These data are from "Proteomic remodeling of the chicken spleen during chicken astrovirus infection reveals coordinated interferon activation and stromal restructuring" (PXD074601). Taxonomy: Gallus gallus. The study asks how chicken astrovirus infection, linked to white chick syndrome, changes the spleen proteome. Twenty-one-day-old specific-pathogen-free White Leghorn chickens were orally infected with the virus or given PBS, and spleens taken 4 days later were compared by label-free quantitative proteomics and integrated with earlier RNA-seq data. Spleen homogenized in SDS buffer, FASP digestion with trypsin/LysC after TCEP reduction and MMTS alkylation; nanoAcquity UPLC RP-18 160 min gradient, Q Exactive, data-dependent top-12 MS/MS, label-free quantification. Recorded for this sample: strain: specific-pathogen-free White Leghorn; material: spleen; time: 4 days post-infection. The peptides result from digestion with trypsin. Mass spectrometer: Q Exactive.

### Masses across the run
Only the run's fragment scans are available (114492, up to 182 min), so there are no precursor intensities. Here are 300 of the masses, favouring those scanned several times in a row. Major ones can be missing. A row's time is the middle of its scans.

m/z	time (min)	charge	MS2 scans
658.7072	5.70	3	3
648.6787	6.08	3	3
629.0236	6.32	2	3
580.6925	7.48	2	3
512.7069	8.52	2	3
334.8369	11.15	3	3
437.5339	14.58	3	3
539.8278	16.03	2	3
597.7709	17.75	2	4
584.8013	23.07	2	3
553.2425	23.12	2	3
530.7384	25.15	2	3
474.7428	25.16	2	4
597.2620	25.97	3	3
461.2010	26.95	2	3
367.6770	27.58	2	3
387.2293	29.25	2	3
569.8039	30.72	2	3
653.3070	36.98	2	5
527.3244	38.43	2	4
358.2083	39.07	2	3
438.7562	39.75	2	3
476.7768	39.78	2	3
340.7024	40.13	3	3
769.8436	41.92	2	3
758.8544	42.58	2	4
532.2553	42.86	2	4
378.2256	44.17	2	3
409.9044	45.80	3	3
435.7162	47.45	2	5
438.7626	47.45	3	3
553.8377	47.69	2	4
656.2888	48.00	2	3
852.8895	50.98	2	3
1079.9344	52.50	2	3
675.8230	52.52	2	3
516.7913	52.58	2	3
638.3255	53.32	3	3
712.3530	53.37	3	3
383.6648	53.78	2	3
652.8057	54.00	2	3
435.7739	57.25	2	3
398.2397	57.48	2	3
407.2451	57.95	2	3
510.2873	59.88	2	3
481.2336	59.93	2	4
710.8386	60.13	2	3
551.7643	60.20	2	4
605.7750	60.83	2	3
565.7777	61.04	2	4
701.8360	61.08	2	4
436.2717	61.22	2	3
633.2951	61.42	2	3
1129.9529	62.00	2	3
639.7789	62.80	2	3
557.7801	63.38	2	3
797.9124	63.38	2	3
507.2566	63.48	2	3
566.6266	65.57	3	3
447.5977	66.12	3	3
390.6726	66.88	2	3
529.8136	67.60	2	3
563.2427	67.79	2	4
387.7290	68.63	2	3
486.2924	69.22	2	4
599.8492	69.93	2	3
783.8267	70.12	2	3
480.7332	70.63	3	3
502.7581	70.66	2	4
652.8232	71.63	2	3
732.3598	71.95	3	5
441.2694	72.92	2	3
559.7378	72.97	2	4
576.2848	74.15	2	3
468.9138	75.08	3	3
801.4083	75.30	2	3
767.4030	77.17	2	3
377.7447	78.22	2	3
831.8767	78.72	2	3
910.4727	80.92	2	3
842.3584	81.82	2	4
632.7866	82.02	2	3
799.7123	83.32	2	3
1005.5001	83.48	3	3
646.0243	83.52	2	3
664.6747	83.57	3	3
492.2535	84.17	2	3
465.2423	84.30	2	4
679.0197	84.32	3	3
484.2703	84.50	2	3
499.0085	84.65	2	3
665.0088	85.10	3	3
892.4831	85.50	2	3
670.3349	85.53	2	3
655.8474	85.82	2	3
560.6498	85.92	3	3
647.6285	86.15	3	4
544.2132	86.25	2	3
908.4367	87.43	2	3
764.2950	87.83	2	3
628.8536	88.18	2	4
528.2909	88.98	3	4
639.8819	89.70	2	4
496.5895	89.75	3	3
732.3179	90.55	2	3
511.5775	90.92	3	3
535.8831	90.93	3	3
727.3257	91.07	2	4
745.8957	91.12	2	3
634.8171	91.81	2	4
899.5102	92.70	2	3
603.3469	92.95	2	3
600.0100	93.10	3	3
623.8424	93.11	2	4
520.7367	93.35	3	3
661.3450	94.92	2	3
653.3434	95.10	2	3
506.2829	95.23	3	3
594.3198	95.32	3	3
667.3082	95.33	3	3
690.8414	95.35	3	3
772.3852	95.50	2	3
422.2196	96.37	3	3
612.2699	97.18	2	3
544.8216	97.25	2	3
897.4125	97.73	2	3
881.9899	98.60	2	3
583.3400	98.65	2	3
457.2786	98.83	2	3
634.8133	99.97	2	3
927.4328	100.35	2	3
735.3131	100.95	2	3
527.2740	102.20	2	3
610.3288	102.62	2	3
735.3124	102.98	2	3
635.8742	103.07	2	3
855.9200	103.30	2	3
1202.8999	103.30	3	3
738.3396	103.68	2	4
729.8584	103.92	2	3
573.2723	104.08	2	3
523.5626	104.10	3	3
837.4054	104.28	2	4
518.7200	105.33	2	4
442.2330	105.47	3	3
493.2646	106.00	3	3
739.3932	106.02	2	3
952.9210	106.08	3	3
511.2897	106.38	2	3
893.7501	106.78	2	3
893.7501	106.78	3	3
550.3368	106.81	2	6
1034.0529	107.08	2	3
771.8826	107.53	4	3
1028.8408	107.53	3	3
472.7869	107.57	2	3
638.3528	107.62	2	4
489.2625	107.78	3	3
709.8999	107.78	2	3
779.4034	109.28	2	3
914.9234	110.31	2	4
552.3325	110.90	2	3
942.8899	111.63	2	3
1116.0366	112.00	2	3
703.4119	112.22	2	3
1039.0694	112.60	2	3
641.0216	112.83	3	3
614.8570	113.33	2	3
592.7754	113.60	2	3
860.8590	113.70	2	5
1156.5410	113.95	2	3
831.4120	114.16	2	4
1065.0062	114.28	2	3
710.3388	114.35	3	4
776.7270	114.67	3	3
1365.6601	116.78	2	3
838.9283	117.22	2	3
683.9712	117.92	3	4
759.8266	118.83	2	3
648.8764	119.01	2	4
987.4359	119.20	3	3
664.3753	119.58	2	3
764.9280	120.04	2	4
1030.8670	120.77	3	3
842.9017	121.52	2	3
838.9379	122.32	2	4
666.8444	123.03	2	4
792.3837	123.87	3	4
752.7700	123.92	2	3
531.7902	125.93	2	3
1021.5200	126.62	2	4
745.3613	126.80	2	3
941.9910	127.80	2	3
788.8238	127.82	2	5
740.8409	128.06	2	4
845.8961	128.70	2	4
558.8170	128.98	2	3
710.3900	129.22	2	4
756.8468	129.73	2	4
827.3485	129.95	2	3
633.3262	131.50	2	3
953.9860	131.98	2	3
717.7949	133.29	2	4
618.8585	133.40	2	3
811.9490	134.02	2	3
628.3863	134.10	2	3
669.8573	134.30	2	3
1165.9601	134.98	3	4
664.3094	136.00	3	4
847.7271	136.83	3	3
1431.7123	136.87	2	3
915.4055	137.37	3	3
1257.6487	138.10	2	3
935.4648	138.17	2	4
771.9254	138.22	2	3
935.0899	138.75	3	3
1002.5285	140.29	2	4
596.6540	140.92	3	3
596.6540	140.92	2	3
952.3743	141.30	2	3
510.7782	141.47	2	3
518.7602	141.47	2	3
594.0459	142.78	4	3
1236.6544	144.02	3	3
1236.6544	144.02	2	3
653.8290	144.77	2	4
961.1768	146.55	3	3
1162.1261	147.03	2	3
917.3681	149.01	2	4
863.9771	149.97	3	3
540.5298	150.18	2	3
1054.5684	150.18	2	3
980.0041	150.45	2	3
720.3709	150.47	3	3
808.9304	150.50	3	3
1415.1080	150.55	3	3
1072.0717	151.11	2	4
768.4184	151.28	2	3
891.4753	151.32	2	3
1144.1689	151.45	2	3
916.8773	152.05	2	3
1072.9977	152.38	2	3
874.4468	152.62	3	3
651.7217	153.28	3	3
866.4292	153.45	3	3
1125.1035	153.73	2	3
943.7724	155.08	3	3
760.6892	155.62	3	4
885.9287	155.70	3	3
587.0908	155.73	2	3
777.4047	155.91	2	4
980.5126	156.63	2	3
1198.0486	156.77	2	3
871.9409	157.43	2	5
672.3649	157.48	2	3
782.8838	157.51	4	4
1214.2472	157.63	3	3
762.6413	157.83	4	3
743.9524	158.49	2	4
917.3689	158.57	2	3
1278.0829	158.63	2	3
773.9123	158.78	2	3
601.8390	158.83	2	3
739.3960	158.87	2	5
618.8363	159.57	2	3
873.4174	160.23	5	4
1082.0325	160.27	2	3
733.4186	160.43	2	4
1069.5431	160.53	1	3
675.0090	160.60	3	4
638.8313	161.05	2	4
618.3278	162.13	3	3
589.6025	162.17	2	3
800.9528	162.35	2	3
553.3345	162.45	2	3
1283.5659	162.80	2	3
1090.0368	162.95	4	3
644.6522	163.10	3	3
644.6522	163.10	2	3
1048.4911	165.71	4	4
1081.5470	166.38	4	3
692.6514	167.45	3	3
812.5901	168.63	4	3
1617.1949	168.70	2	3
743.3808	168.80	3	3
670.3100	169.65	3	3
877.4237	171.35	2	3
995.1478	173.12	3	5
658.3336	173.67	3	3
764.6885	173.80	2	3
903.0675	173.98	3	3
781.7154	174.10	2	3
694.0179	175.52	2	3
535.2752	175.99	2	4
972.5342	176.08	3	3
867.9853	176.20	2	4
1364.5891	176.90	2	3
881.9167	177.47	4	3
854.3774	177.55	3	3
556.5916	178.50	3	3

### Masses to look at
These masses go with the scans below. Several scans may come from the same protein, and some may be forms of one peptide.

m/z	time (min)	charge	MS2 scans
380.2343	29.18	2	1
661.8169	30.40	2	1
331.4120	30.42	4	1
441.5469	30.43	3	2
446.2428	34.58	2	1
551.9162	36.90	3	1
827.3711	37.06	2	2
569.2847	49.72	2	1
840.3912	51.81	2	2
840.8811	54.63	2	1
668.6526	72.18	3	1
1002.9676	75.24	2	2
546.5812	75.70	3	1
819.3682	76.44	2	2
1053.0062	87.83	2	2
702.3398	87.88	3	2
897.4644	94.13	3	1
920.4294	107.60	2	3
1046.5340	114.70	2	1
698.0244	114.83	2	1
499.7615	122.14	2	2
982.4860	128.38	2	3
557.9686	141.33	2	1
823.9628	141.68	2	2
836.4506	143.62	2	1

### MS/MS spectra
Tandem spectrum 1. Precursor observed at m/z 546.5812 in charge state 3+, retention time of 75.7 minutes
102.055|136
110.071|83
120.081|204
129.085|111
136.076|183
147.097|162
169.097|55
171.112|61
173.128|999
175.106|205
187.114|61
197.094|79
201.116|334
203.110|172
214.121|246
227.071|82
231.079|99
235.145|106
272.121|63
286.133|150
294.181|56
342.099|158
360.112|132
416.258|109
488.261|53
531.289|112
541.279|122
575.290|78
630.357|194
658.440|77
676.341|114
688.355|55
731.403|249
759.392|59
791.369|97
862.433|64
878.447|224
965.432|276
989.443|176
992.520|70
Peptide: SLEDDLSSDTSGHFK
Match confidence: high, 90%
Ion assignments: imm(E) at 102.055; imm(H) at 110.071; imm(F) at 120.081; a2 at 173.128; y2 at 294.181; y4 at 488.261; y5 at 575.290; y6 at 676.341; y7 at 791.369; y9 at 965.432

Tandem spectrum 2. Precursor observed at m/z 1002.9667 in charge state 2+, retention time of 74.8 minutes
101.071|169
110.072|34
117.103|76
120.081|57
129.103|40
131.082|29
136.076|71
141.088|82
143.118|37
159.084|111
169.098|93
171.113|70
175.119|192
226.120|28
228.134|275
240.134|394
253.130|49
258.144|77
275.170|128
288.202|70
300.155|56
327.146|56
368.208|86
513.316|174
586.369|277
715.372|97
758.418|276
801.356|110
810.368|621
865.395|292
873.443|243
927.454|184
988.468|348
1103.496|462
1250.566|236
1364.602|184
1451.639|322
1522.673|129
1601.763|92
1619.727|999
Peptide: GTVQPASNFN(deam)DDGDAQVLR
Match confidence: very high, 99%
Ion assignments: imm(Q) at 101.071; imm(F) at 120.081; a2 at 131.082; PA internal at 169.098; y1 at 175.119; QP internal at 226.120; VQ internal at 228.134; b3-H2O at 240.134; b3 at 258.144; y2 at 288.202; y5 at 586.369; y7 at 758.418; y15-H2O^2 at 801.356; y15^2 at 810.368; y16-H2O^2 at 865.395; y8 at 873.443; y9 at 988.468; y10 at 1103.496; y11 at 1250.566; y12 at 1364.602; y13 at 1451.639; y14 at 1522.673; y15 at 1619.727

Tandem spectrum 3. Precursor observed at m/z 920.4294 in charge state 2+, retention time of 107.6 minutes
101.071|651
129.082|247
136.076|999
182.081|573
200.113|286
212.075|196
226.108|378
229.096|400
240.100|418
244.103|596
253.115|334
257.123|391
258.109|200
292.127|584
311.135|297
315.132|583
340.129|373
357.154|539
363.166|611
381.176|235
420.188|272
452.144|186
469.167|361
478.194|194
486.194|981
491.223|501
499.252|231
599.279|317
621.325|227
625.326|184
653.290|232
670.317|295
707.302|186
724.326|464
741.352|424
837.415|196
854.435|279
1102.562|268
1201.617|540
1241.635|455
Peptide: NNQEIAAINEAYQQAY
Match confidence: very high, 99%
Ion assignments: imm(Q) at 101.071; imm(Y) at 136.076; y1 at 182.081; b2 at 229.096; QE-H2O internal at 240.100; y2 at 253.115; QQ internal at 257.123; QE internal at 258.109; YQ internal at 292.127; NEA internal at 315.132; b3-NH3 at 340.129; b3 at 357.154; y3-H2O at 363.166; y3 at 381.176; YQQ internal at 420.188; b4-NH3 at 469.167; NEAY internal at 478.194; b4 at 486.194; y4-H2O at 491.223; b5 at 599.279; b6-NH3 at 653.290; b6 at 670.317; b7-NH3 at 724.326; b7 at 741.352; b8-NH3 at 837.415; b8 at 854.435

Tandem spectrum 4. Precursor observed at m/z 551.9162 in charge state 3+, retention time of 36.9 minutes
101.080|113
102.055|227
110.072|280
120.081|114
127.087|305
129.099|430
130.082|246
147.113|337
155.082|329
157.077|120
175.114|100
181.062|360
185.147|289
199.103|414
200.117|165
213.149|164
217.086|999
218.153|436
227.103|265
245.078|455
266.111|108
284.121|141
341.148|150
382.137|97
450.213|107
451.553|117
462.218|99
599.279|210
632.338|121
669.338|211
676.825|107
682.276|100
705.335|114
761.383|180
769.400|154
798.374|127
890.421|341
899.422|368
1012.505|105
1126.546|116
Peptide: DEGPENLTQAHEDAK
Match confidence: very high, 99%
Ion assignments: imm(E) at 102.055; imm(H) at 110.072; GP-CO internal at 127.087; y1 at 147.113; GP internal at 155.082; PE internal at 227.103; b2 at 245.078; PEN internal at 341.148; HED internal at 382.137; y8^2 at 450.213; y12^3 at 451.553; y4 at 462.218; y5 at 599.279; y12^2 at 676.825; y13^2 at 705.335; y7 at 798.374; y8 at 899.422; y9 at 1012.505; y10 at 1126.546

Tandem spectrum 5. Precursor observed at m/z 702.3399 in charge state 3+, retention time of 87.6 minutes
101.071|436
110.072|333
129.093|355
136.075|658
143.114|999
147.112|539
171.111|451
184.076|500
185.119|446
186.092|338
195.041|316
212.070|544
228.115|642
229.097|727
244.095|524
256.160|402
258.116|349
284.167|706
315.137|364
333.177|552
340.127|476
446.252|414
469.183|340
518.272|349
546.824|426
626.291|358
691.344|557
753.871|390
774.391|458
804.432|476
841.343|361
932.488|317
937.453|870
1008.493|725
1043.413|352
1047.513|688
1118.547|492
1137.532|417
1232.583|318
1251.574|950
Peptide: NNQEIAAINEAYQQAYHK
Match confidence: very high, 99%
Ion assignments: imm(Q) at 101.071; imm(H) at 110.072; imm(Y) at 136.075; y1 at 147.112; b2 at 229.097; NE internal at 244.095; b3-NH3 at 340.127; y4 at 518.272; y10^2 at 626.291; y13^2 at 753.871; y6 at 774.391; y7 at 937.453; y8 at 1008.493; y9 at 1137.532; y10 at 1251.574
Further peaks fit a co-eluting peptide: GLNADQLNMLGEK/2 at m/z 701.85, with b2 at 171.111; y3 at 333.177; y6 at 691.344; y7 at 804.432; y8 at 932.488; y9 at 1047.513; y10 at 1118.547

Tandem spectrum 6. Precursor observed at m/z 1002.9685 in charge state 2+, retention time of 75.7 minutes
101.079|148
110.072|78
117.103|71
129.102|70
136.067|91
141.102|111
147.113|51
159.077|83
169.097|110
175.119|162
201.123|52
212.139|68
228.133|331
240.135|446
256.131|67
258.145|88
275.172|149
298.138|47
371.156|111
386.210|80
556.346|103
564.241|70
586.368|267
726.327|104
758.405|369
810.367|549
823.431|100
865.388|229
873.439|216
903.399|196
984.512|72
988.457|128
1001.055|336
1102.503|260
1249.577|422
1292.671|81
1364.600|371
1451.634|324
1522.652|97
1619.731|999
The same precursor as scan 2. A modification may sit on another residue here, which would move the fragments between the two sites. Recurring here: that scan's y7, y8, y9, y12, y13, y14, y15 and y15^2.
Peptide: GTVQPASN(deam)FNDDGDAQVLR
Match confidence: very high, 99%
Ion assignments: PA-CO internal at 141.102; b2 at 159.077; PA internal at 169.097; y1 at 175.119; TV internal at 201.123; VQ internal at 228.133; b3-H2O at 240.135; b3 at 258.145; PASN(deam) internal at 371.156; b4 at 386.210; y5 at 586.368; y13^2 at 726.327; y7 at 758.405; y15^2 at 810.367; y16-H2O^2 at 865.388; y8 at 873.439; y9 at 988.457; y10 at 1102.503; y11 at 1249.577; y12 at 1364.600; y13 at 1451.634; y14 at 1522.652; y15 at 1619.731

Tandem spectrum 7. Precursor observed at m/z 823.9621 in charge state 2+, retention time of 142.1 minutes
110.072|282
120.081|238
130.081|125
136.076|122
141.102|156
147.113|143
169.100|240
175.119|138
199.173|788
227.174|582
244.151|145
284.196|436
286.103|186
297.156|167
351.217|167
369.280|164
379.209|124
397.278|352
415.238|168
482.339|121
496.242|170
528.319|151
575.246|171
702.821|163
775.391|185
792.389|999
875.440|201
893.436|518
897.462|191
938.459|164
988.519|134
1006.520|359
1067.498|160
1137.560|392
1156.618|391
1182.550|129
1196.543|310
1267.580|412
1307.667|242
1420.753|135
Peptide: LILGLMLTPAQYDAK
Match confidence: very high, 99%
Ion assignments: imm(Y) at 136.076; y1 at 147.113; b2 at 227.174; ILG internal at 284.196; PAQ internal at 297.156; b4 at 397.278; LGLM internal at 415.238; y4 at 496.242; PAQYD internal at 575.246; y7 at 792.389; y8 at 893.436; y9 at 1006.520; y10 at 1137.560; y12 at 1307.667; y13 at 1420.753

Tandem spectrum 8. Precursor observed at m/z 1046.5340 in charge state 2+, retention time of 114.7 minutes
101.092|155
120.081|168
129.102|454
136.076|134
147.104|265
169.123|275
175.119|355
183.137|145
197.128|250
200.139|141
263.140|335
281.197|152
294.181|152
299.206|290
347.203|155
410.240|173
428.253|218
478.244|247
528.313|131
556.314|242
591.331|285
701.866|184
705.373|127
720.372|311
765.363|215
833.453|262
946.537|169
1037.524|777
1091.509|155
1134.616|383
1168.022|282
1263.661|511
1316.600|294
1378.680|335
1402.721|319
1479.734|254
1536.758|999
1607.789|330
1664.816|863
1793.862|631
Peptide: KAVEGAGTDESTLIEIMATR
Match confidence: very high, 99%
Ion assignments: y1 at 175.119; b2 at 200.139; b3-H2O at 281.197; b3 at 299.206; y3 at 347.203; b4-H2O at 410.240; b4 at 428.253; y4 at 478.244; a6 at 528.313; b6 at 556.314; y5 at 591.331; y6 at 720.372; y7 at 833.453; y8 at 946.537; precursor-H2O^2 at 1037.524; y10 at 1134.616; y11 at 1263.661; y12 at 1378.680; y13 at 1479.734; y14 at 1536.758; y15 at 1607.789; y16 at 1664.816; y17 at 1793.862

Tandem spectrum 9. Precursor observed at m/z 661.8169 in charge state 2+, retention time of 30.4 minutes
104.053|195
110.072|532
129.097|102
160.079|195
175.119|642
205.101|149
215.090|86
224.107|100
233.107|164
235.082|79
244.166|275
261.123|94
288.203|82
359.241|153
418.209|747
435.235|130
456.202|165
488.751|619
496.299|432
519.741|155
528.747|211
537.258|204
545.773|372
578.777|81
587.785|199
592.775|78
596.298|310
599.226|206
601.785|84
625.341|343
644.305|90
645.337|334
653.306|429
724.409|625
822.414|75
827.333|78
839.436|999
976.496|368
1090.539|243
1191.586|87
Peptide: MTNHDVEHAIR
Match confidence: very high, 99%
Ion assignments: imm(M) at 104.053; imm(H) at 110.072; y1 at 175.119; a2 at 205.101; y2 at 288.203; y3 at 359.241; y8^2 at 488.751; y4 at 496.299; y9-NH3^2 at 537.258; y9^2 at 545.773; y10-NH3^2 at 587.785; y10^2 at 596.298; b5 at 599.226; y5 at 625.341; precursor-NH3^2 at 653.306; y6 at 724.409; y7-NH3 at 822.414; b7 at 827.333; y7 at 839.436; y8 at 976.496; y9 at 1090.539; y10 at 1191.586

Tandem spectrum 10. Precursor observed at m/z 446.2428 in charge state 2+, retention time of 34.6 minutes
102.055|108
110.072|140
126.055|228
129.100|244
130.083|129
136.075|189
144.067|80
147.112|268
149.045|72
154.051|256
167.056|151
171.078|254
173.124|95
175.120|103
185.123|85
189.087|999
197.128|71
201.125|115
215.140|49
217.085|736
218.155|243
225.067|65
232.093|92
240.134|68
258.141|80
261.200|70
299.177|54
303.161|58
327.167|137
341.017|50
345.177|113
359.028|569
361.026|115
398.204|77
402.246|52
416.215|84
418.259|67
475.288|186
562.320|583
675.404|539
Peptide: SELSGSLAK
Match confidence: high, 95%
Ion assignments: imm(E) at 102.055; y1 at 147.112; a2 at 189.087; y2-NH3 at 201.125; b2 at 217.085; SGS internal at 232.093; LSGS internal at 345.177; y4 at 418.259; y5 at 475.288; y6 at 562.320; y7 at 675.404

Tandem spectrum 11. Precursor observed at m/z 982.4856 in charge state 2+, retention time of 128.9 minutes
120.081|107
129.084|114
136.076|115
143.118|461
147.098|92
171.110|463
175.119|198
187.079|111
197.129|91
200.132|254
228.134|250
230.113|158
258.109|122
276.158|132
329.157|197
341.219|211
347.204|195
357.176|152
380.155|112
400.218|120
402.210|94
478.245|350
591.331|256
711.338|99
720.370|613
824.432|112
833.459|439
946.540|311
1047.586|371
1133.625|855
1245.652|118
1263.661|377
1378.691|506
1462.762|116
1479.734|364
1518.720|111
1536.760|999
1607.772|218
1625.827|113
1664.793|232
Compared with scan 8, the neutral mass is about 128.10 Da lighter. Recurring here: scan 8's y5, y6, y7, y8, y11, y12, y13 and y14. Moved by the same mass: scan 8's b3 to 171.110 (b2 here).
Peptide: AVEGAGTDESTLIEIMATR
Match confidence: very high, 98%
Ion assignments: a2 at 143.118; b2 at 171.110; y1 at 175.119; AGT internal at 230.113; EGA internal at 258.109; y3 at 347.204; b4 at 357.176; y4 at 478.245; y5 at 591.331; y6 at 720.370; y7 at 833.459; y8 at 946.540; y9 at 1047.586; y11-H2O at 1245.652; y11 at 1263.661; y12 at 1378.691; y13 at 1479.734; y14 at 1536.760

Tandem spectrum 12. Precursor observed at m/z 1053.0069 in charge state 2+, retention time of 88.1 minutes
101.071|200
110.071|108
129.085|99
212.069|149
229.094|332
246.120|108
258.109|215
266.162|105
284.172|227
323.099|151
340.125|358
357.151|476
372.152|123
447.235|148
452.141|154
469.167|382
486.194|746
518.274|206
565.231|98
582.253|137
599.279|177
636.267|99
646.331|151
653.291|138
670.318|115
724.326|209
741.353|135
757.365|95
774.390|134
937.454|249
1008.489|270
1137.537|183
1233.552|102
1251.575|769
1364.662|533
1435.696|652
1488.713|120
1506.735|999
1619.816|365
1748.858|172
The same neutral mass as scan 5, at another charge and at about the same time. Recurring here: scan 5's b2, y4, y6, y7, y8, y9 and y10.
Peptide: NNQEIAAINEAYQQAYHK
Match confidence: very high, 99%
Ion assignments: imm(Q) at 101.071; imm(H) at 110.071; b2-NH3 at 212.069; b2 at 229.094; QE internal at 258.109; y2-H2O at 266.162; y2 at 284.172; b3-NH3 at 340.125; b3 at 357.151; NQE internal at 372.152; y3 at 447.235; b4-NH3 at 469.167; b4 at 486.194; y4 at 518.274; b5-NH3 at 582.253; b5 at 599.279; y5 at 646.331; b6-NH3 at 653.291; b6 at 670.318; b7-NH3 at 724.326; b7 at 741.353; y6-NH3 at 757.365; y6 at 774.390; y7 at 937.454; y8 at 1008.489; y9 at 1137.537; y10 at 1251.575; y11 at 1364.662; y12 at 1435.696; y13-H2O at 1488.713; y13 at 1506.735; y14 at 1619.816; y15 at 1748.858

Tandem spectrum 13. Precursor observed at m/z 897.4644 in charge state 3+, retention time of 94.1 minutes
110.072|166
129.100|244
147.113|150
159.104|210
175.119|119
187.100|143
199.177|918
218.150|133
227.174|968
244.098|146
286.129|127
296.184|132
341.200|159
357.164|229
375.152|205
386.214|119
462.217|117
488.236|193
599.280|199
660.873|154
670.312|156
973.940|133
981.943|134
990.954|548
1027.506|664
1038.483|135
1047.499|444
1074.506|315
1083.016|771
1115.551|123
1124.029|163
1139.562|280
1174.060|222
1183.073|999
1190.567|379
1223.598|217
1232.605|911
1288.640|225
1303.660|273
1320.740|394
Peptide: LLVSLALGNRDEGPENLTQAHEDAK
Match confidence: low, 45%
Also possible: ILVSLALGNRDEGPENLTQAHEDAK, low, 45%
Leucine and isoleucine cannot be told apart here.
Ion assignments (first sequence): imm(H) at 110.072; y1 at 147.113; a2 at 199.177; y2 at 218.150; b2 at 227.174; y4 at 462.217; y5 at 599.280; b13-H2O^2 at 660.873; y6 at 670.312; y18-H2O^2 at 981.943; y18^2 at 990.954; y19-H2O^2 at 1038.483; y19^2 at 1047.499; y20-NH3^2 at 1074.506; y20^2 at 1083.016; y21^2 at 1139.562; y22-H2O^2 at 1174.060; y22^2 at 1183.073; y23-H2O^2 at 1223.598; y23^2 at 1232.605; b13-H2O at 1320.740

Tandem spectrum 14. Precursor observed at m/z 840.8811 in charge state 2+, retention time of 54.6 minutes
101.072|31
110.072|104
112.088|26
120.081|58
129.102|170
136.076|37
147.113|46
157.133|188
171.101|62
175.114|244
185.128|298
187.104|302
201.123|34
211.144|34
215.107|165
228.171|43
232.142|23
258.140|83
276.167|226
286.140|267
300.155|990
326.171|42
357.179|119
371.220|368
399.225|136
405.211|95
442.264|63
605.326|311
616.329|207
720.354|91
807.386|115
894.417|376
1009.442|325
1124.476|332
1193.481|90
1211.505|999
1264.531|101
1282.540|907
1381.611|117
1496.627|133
Peptide: LADVASN(deam)DSSDSLETR
Match confidence: very high, 99%
Ion assignments: imm(R-NH3) at 112.088; a2 at 157.133; b2 at 185.128; SL internal at 201.123; y2 at 276.167; ADV internal at 286.140; b3 at 300.155; ADVA internal at 357.179; b4 at 399.225; y3 at 405.211; y5 at 605.326; y6 at 720.354; y7 at 807.386; y8 at 894.417; y9 at 1009.442; y10 at 1124.476; y11 at 1211.505; y12-H2O at 1264.531; y12 at 1282.540; y13 at 1381.611; y14 at 1496.627

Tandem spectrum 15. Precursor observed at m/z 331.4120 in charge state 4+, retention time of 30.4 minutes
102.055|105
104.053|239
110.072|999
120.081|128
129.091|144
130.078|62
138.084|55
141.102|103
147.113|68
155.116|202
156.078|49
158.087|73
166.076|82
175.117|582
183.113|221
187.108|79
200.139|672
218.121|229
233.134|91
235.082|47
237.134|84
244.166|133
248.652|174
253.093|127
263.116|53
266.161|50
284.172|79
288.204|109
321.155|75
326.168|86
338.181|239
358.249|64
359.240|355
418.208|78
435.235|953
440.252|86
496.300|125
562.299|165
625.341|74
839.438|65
Same neutral mass as scan 9, at another charge and at about the same time. The peaks in common include that scan's y1, y2, y3, y4, y5 and y7.
Peptide: MTNHDVEHAIR
Match confidence: very high, 99%
Ion assignments: imm(E) at 102.055; imm(M) at 104.053; imm(H) at 110.072; y1 at 175.117; y4^2 at 248.652; y2 at 288.204; y8^3 at 326.168; y3 at 359.240; y4 at 496.300; y5 at 625.341; y7 at 839.438

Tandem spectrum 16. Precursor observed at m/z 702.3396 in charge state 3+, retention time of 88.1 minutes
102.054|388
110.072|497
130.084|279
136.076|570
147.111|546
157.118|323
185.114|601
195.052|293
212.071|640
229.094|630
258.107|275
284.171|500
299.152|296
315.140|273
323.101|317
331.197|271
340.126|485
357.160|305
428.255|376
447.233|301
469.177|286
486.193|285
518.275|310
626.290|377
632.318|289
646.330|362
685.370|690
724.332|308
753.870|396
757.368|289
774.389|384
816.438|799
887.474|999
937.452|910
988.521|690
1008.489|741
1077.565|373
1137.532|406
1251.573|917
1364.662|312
Same precursor as scan 5. Recurring here: scan 5's y4, y6, y7, y8, y9, y10, y10^2 and y13^2.
Peptide: NNQEIAAINEAYQQAYHK
Match confidence: very high, 99%
Ion assignments: imm(E) at 102.054; imm(H) at 110.072; y1-NH3 at 130.084; imm(Y) at 136.076; y1 at 147.111; b2 at 229.094; QE internal at 258.107; y2 at 284.171; b3-NH3 at 340.126; y3 at 447.233; b4 at 486.193; y4 at 518.275; y10^2 at 626.290; y5 at 646.330; b7-NH3 at 724.332; y13^2 at 753.870; y6-NH3 at 757.368; y6 at 774.389; y7 at 937.452; y8 at 1008.489; y9 at 1137.532; y10 at 1251.573; y11 at 1364.662

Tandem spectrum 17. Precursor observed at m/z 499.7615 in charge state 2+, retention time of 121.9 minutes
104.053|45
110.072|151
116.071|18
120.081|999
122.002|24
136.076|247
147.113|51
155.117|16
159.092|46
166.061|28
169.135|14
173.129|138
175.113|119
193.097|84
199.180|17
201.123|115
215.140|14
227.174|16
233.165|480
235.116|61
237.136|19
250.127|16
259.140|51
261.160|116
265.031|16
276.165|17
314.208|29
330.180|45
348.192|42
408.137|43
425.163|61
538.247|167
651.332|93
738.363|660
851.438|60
Peptide: FLSILC(mmts)TR
Match confidence: very high, 99%
Ion assignments: imm(F) at 120.081; LS-CO internal at 173.129; IL-CO internal at 199.180; LS internal at 201.123; IL internal at 227.174; a2 at 233.165; y2-NH3 at 259.140; b2 at 261.160; y2 at 276.165; LSI internal at 314.208; b3-H2O at 330.180; b3 at 348.192; y3-NH3 at 408.137; y3 at 425.163; y4 at 538.247; y5 at 651.332; y6 at 738.363

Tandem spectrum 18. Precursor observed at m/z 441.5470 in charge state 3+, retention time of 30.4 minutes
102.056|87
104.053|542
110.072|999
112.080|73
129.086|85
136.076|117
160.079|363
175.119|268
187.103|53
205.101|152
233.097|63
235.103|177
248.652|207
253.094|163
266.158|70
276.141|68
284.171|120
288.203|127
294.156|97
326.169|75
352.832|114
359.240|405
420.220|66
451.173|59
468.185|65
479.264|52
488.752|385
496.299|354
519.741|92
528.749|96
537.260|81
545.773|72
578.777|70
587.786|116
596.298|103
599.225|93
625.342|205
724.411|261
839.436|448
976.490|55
Same neutral mass as scan 9, at another charge and at about the same time. Shared peaks include scan 9's y4, y5, y6, y7, y8, y8^2, y9^2 and y10^2.
Peptide: MTNHDVEHAIR
Match confidence: very high, 99%
Ion assignments: imm(E) at 102.056; imm(M) at 104.053; imm(H) at 110.072; y1 at 175.119; a2 at 205.101; b2 at 233.097; y4^2 at 248.652; HD internal at 253.094; y2 at 288.203; y8^3 at 326.169; y3 at 359.240; y7^2 at 420.220; TNHD internal at 468.185; y8^2 at 488.752; y4 at 496.299; y9-NH3^2 at 537.260; y9^2 at 545.773; y10-NH3^2 at 587.786; y10^2 at 596.298; b5 at 599.225; y5 at 625.342; y6 at 724.411; y7 at 839.436; y8 at 976.490

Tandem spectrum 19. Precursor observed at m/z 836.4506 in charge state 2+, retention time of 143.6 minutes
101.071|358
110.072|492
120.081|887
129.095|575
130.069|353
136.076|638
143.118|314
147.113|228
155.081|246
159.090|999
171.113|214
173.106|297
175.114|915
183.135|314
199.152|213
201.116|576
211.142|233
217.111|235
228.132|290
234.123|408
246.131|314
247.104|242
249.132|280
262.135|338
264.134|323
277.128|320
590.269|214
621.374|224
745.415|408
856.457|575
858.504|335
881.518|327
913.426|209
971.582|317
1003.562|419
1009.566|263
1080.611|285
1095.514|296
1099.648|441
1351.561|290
Peptide: GLGTDEGAIIEVLTQR
Match confidence: high, 90%
Ion assignments: imm(Q) at 101.071; a2 at 143.118; b2 at 171.113; b3 at 228.132; y6 at 745.415; y7 at 858.504; y8 at 971.582; y10 at 1099.648

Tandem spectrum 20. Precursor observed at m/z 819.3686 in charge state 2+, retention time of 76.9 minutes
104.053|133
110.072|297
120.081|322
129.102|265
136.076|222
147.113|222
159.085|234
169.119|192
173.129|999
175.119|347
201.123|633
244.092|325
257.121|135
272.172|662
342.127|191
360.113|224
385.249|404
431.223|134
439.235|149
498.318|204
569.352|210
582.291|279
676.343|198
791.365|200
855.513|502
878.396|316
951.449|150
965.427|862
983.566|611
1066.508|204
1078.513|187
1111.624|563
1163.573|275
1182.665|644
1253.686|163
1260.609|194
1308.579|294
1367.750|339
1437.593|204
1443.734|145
The same neutral mass as scan 1, in a different charge state. Recurring here: scan 1's y6, y7 and y9.
Peptide: SLEDDLSSDTSGHFK
Match confidence: very high, 99%
Ion assignments: imm(H) at 110.072; imm(F) at 120.081; y1-H2O at 129.102; y1 at 147.113; a2 at 173.129; b2 at 201.123; y6 at 676.343; y7 at 791.365; y8 at 878.396; y9 at 965.427; y10 at 1078.513; y12 at 1308.579; y13 at 1437.593

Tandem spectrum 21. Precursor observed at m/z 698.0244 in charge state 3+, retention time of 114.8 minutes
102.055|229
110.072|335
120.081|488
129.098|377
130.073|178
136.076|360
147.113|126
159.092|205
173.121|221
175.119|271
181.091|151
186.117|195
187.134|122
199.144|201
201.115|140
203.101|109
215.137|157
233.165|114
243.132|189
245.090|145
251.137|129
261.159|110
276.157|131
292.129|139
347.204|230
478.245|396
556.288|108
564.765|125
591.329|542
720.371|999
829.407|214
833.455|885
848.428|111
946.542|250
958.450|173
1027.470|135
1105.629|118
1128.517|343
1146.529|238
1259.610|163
The same neutral mass as scan 8, at another charge and at about the same time. The peaks in common include that scan's y1, y3, y4, y5, y6, y7 and y8.
Peptide: KAVEGAGTDESTLIEIMATR
Match confidence: high, 90%
Ion assignments: imm(E) at 102.055; y2-NH3^2 at 130.073; y1 at 175.119; TL internal at 215.137; IE internal at 243.132; y3 at 347.204; y4 at 478.245; b12-H2O^2 at 564.765; y5 at 591.329; y6 at 720.371; b9 at 829.407; y7 at 833.455; y8 at 946.542; b10 at 958.450; b11-H2O at 1027.470; b12-H2O at 1128.517; b12 at 1146.529; b13 at 1259.610

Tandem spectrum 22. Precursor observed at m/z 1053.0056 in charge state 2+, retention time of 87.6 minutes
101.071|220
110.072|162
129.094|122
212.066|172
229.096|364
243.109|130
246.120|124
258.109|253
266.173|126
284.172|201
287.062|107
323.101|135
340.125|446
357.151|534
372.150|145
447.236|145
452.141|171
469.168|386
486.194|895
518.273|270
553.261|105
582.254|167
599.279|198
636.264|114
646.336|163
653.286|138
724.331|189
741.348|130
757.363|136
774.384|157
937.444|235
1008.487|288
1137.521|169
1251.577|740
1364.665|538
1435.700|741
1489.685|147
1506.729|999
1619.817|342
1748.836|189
The same neutral mass as scan 16, at another charge. Shared peaks include that scan's y4, y5, y6, y7, y8, y9, y10 and y11.
Peptide: NNQEIAAINEAYQQAYHK
Match confidence: very high, 99%
Ion assignments: imm(Q) at 101.071; imm(H) at 110.072; b2-NH3 at 212.066; b2 at 229.096; NQ internal at 243.109; QE internal at 258.109; y2 at 284.172; b3-NH3 at 340.125; b3 at 357.151; NQE internal at 372.150; y3 at 447.236; b4-NH3 at 469.168; b4 at 486.194; y4 at 518.273; b5-NH3 at 582.254; b5 at 599.279; y5 at 646.336; b6-NH3 at 653.286; b7-NH3 at 724.331; b7 at 741.348; y6-NH3 at 757.363; y6 at 774.384; y7 at 937.444; y8 at 1008.487; y9 at 1137.521; y10 at 1251.577; y11 at 1364.665; y12 at 1435.700; y13-NH3 at 1489.685; y13 at 1506.729; y14 at 1619.817; y15 at 1748.836

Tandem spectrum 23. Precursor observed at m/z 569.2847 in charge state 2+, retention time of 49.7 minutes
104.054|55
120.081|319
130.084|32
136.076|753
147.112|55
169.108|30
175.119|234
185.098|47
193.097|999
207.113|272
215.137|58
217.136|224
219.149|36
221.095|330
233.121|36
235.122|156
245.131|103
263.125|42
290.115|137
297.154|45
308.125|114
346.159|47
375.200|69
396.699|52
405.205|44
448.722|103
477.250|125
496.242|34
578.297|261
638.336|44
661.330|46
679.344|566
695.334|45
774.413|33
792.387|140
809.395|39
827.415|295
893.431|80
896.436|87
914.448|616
Compared with scan 7, the neutral mass is about 509.35 Da lighter. Shared peaks include scan 7's y1, y4, y7 and y8.
Peptide: MLTPAQYDAK
Match confidence: moderate, 80%
Ion assignments: imm(M) at 104.054; imm(Y) at 136.076; y1 at 147.112; a2 at 217.136; b2 at 245.131; PAQ internal at 297.154; y7^2 at 396.699; y4 at 496.242; y6 at 695.334; y7 at 792.387; y8 at 893.431

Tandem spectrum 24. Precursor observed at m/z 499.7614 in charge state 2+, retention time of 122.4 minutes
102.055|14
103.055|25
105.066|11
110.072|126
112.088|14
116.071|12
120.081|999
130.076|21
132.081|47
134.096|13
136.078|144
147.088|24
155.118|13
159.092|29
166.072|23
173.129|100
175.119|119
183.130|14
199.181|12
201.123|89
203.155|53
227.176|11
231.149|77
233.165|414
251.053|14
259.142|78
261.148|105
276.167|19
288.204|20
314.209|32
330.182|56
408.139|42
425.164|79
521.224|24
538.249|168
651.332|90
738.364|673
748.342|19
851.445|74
The same precursor as scan 17. Shared peaks include scan 17's y2, y3, y4, y5 and y6.
Peptide: FLSILC(mmts)TR
Match confidence: very high, 99%
Ion assignments: imm(R-NH3) at 112.088; imm(F) at 120.081; LS-CO internal at 173.129; y1 at 175.119; IL-CO internal at 199.181; LS internal at 201.123; IL internal at 227.176; a2 at 233.165; C(mmts)T internal at 251.053; y2-NH3 at 259.142; y2 at 276.167; LSI internal at 314.209; b3-H2O at 330.182; y3-NH3 at 408.139; y3 at 425.164; y4-NH3 at 521.224; y4 at 538.249; y5 at 651.332; y6 at 738.364; y7 at 851.445

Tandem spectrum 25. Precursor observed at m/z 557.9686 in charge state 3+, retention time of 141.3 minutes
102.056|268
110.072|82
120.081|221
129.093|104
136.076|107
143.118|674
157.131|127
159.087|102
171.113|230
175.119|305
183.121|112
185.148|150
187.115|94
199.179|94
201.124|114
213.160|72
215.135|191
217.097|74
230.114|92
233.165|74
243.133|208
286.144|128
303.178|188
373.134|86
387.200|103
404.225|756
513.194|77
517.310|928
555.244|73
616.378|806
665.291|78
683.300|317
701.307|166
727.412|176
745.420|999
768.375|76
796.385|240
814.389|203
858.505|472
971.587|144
Same neutral mass as scan 19, at another charge, but 2 min earlier. Shared peaks include that scan's b2, y6, y7 and y8.
Peptide: GLGTDEGAIIEVLTQR
Match confidence: very high, 99%
Ion assignments: imm(E) at 102.056; a2 at 143.118; b2 at 171.113; y1 at 175.119; VL internal at 213.160; TQ internal at 230.114; IE internal at 243.133; y2 at 303.178; DEGA internal at 373.134; y3-NH3 at 387.200; y3 at 404.225; y4 at 517.310; b6-H2O at 555.244; y5 at 616.378; b8-H2O at 683.300; b8 at 701.307; y6-H2O at 727.412; y6 at 745.420; b9-H2O at 796.385; b9 at 814.389; y7 at 858.505; y8 at 971.587

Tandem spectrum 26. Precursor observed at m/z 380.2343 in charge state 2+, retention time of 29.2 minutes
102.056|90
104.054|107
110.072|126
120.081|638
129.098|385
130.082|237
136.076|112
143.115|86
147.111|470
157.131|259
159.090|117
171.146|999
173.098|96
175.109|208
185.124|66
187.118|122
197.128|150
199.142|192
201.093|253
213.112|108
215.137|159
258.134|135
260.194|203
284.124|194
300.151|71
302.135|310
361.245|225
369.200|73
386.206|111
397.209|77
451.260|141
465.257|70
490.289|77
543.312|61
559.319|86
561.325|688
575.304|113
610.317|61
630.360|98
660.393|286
Peptide: VVAETLK
Match confidence: very high, 99%
Ion assignments: imm(E) at 102.056; y1 at 147.111; a2 at 171.146; b2 at 199.142; y2 at 260.194; AET-H2O internal at 284.124; AET internal at 302.135; y3 at 361.245; y4 at 490.289; y5-H2O at 543.312; y5 at 561.325; y6 at 660.393

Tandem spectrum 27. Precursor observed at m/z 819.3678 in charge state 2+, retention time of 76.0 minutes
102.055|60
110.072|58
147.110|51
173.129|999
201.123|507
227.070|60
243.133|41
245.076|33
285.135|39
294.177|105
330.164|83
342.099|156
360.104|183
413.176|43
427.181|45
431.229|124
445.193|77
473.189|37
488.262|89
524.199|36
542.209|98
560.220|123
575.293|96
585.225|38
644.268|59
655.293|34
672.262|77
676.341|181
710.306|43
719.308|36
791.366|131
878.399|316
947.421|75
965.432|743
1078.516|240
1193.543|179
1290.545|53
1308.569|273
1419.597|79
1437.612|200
The same neutral mass as scan 1, at another charge and at about the same time. Shared peaks include that scan's y2, y4, y5, y6, y7 and y9.
Peptide: SLEDDLSSDTSGHFK
Match confidence: very high, 99%
Ion assignments: imm(E) at 102.055; imm(H) at 110.072; y1 at 147.110; a2 at 173.129; b2 at 201.123; LE internal at 243.133; ED internal at 245.076; HF internal at 285.135; y2 at 294.177; b3 at 330.164; EDD internal at 360.104; b4-H2O at 427.181; b4 at 445.193; LEDD internal at 473.189; y4 at 488.262; b5-H2O at 542.209; b5 at 560.220; y5 at 575.293; b6-H2O at 655.293; y6 at 676.341; y13-H2O^2 at 710.306; y13^2 at 719.308; y7 at 791.366; y8 at 878.399; y9-H2O at 947.421; y9 at 965.432; y10 at 1078.516; y11 at 1193.543; y12 at 1308.569; y13-H2O at 1419.597; y13 at 1437.612

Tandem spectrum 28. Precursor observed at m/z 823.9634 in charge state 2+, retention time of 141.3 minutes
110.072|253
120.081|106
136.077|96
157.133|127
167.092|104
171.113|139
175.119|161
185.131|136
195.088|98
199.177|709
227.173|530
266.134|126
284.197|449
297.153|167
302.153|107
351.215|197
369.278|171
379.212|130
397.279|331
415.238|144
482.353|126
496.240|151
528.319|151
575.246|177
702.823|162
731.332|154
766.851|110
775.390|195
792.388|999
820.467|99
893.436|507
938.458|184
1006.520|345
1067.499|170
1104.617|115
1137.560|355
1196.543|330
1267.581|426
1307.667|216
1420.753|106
Same precursor as scan 7. Recurring here: scan 7's b4, y4, y7, y8, y9, y10, y12 and y13.
Peptide: LILGLMLTPAQYDAK
Match confidence: very high, 99%
Ion assignments: imm(Y) at 136.077; LG internal at 171.113; b2 at 227.173; ILG internal at 284.197; PAQ internal at 297.153; GLM internal at 302.153; b4 at 397.279; LGLM internal at 415.238; y4 at 496.240; PAQYD internal at 575.246; y7 at 792.388; y8 at 893.436; y9 at 1006.520; y10 at 1137.560; y12 at 1307.667; y13 at 1420.753

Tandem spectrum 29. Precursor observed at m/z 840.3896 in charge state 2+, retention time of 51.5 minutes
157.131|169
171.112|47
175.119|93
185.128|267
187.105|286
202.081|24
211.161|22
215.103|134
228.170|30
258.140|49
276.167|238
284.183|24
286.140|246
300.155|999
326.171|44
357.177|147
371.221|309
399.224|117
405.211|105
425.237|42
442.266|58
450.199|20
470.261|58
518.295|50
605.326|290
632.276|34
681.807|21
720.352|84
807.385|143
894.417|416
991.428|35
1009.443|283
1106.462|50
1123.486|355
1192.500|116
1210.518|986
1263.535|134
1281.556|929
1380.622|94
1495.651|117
Relative to scan 14, the neutral mass is about 0.98 Da lighter. Shared peaks include that scan's b4, y2, y3, y5, y6, y7, y8 and y9. Moved by the same mass: that scan's y10 to 1123.486, y11 to 1210.518, y12 to 1281.556, y13 to 1380.622, y14 to 1495.651.
Peptide: LADVASNDSSDSLETR
Match confidence: very high, 99%
Ion assignments: a2 at 157.131; VA internal at 171.112; y1 at 175.119; b2 at 185.128; SN internal at 202.081; DV internal at 215.103; y2 at 276.167; ADV internal at 286.140; b3 at 300.155; ADVA internal at 357.177; b4 at 399.224; y3 at 405.211; a5 at 442.266; b5 at 470.261; y4 at 518.295; y5 at 605.326; y12-H2O^2 at 632.276; y13-H2O^2 at 681.807; y6 at 720.352; y7 at 807.385; y8 at 894.417; y9-H2O at 991.428; y9 at 1009.443; y10-NH3 at 1106.462; y10 at 1123.486; y11-H2O at 1192.500; y11 at 1210.518; y12-H2O at 1263.535; y12 at 1281.556; y13 at 1380.622; y14 at 1495.651

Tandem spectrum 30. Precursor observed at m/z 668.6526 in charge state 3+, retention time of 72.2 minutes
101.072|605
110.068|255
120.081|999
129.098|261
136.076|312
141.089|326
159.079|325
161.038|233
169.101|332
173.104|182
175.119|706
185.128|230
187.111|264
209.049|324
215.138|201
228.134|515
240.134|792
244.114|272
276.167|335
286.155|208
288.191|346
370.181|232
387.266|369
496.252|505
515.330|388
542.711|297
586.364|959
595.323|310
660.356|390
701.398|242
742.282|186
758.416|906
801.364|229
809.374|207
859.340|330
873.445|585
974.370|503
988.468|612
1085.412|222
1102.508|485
Relative to scan 2, the neutral mass is about 0.98 Da lighter. Shared peaks include that scan's y1, y5, y7, y8 and y9. Moved by the same mass: that scan's y10 to 1102.508.
Peptide: GTVQPASNFNDDGDAQVLR
Match confidence: very high, 99%
Ion assignments: imm(Q) at 101.072; imm(F) at 120.081; b2 at 159.079; y1 at 175.119; VQ internal at 228.134; b3-H2O at 240.134; y3 at 387.266; y4 at 515.330; y5 at 586.364; y6 at 701.398; y7 at 758.416; y15-NH3^2 at 801.364; y8 at 873.445; y9 at 988.468; y10 at 1102.508

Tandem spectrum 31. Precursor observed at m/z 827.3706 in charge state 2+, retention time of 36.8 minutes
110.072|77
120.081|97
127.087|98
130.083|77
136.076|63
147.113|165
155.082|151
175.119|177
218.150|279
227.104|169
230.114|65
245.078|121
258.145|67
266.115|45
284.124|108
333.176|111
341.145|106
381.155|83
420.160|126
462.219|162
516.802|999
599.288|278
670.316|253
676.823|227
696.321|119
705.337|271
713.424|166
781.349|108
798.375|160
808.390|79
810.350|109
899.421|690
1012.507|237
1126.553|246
The same neutral mass as scan 4, in a different charge state and at about the same time. Recurring here: that scan's y1, y4, y7, y8, y9, y10, y12^2 and y13^2.
Peptide: DEGPENLTQAHEDAK
Match confidence: very high, 99%
Ion assignments: imm(H) at 110.072; GP-CO internal at 127.087; y1 at 147.113; GP internal at 155.082; y2 at 218.150; PE internal at 227.104; TQ internal at 230.114; b2 at 245.078; EGP-H2O internal at 266.115; EGP internal at 284.124; y3 at 333.176; PEN internal at 341.145; y4 at 462.219; y6 at 670.316; y12^2 at 676.823; y13^2 at 705.337; y7-NH3 at 781.349; y7 at 798.375; y8 at 899.421; y9 at 1012.507; y10 at 1126.553

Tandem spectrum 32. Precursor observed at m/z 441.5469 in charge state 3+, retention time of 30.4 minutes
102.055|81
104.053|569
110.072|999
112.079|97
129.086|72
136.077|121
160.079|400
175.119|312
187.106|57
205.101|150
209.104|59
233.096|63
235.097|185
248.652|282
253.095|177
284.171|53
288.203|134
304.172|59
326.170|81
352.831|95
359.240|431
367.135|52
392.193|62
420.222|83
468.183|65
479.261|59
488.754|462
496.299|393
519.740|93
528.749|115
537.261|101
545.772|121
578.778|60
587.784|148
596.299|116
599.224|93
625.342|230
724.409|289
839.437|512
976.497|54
Same neutral mass as scan 15, at another charge and at about the same time. The peaks in common include scan 15's y1, y2, y3, y4, y4^2, y5, y7 and y8^3.
Peptide: MTNHDVEHAIR
Match confidence: very high, 99%
Ion assignments: imm(E) at 102.055; imm(M) at 104.053; imm(H) at 110.072; y1 at 175.119; a2 at 205.101; HA internal at 209.104; b2 at 233.096; y4^2 at 248.652; HD internal at 253.095; y2 at 288.203; y5-H2O^2 at 304.172; y8^3 at 326.170; y3 at 359.240; NHD internal at 367.135; y7^2 at 420.222; TNHD internal at 468.183; y8^2 at 488.754; y4 at 496.299; y9-NH3^2 at 537.261; y9^2 at 545.772; y10-NH3^2 at 587.784; y10^2 at 596.299; b5 at 599.224; y5 at 625.342; y6 at 724.409; y7 at 839.437; y8 at 976.497

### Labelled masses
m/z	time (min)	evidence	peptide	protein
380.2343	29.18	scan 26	VVAETLK	Annexin (Q6B344)
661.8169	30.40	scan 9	MTNHDVEHAIR	Annexin (Q6B344)
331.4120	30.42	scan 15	MTNHDVEHAIR	Annexin (Q6B344)
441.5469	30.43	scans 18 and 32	MTNHDVEHAIR	Annexin (Q6B344)
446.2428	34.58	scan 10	SELSGSLAK	Annexin (Q6B344)
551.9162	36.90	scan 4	DEGPENLTQAHEDAK	Annexin (Q6B344)
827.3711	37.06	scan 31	DEGPENLTQAHEDAK	Annexin (Q6B344)
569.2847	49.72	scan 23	MLTPAQYDAK (uncertain)	Annexin (Q6B344), if the peptide is right
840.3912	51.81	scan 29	LADVASNDSSDSLETR	Annexin (Q6B344)
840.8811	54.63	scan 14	LADVASN(deam)DSSDSLETR	Annexin (Q6B344)
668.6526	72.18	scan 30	GTVQPASNFNDDGDAQVLR	Annexin (Q6B344)
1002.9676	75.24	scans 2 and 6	GTVQPASN(deam)FNDDGDAQVLR	Annexin (Q6B344)
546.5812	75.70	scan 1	SLEDDLSSDTSGHFK	Annexin (Q6B344)
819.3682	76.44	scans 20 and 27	SLEDDLSSDTSGHFK	Annexin (Q6B344)
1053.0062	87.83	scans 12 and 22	NNQEIAAINEAYQQAYHK	Annexin (Q6B344)
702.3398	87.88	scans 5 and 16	NNQEIAAINEAYQQAYHK	Annexin (Q6B344)
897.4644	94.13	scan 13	LLVSLALGNRDEGPENLTQAHEDAK (I or L uncertain)	Annexin (Q6B344)
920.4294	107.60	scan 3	NNQEIAAINEAYQQAY	Annexin (Q6B344)
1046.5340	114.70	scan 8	KAVEGAGTDESTLIEIMATR	Annexin (Q6B344)
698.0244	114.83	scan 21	KAVEGAGTDESTLIEIMATR	Annexin (Q6B344)
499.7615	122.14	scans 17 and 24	FLSILC(mmts)TR	Annexin (Q6B344)
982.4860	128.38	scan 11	AVEGAGTDESTLIEIMATR	Annexin (Q6B344)
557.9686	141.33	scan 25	GLGTDEGAIIEVLTQR	Annexin (Q6B344)
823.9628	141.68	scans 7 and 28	LILGLMLTPAQYDAK	Annexin (Q6B344)
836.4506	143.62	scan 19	GLGTDEGAIIEVLTQR	Annexin (Q6B344)

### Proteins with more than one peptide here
- Scans 1, 2, 3, 4, 5, 6, 7, 8, 9, 10, 11, 12, 13, 14, 15, 16, 17, 18, 19, 20, 21, 22, 24, 25, 26, 27, 28, 29, 30, 31 and 32: 15 peptides of Annexin (Q6B344). These scans cover residues 353-371, 376-391, 417-440, 444-496, 498-553 and 568-578 of its 672 residues. Scan 23 may belong here too.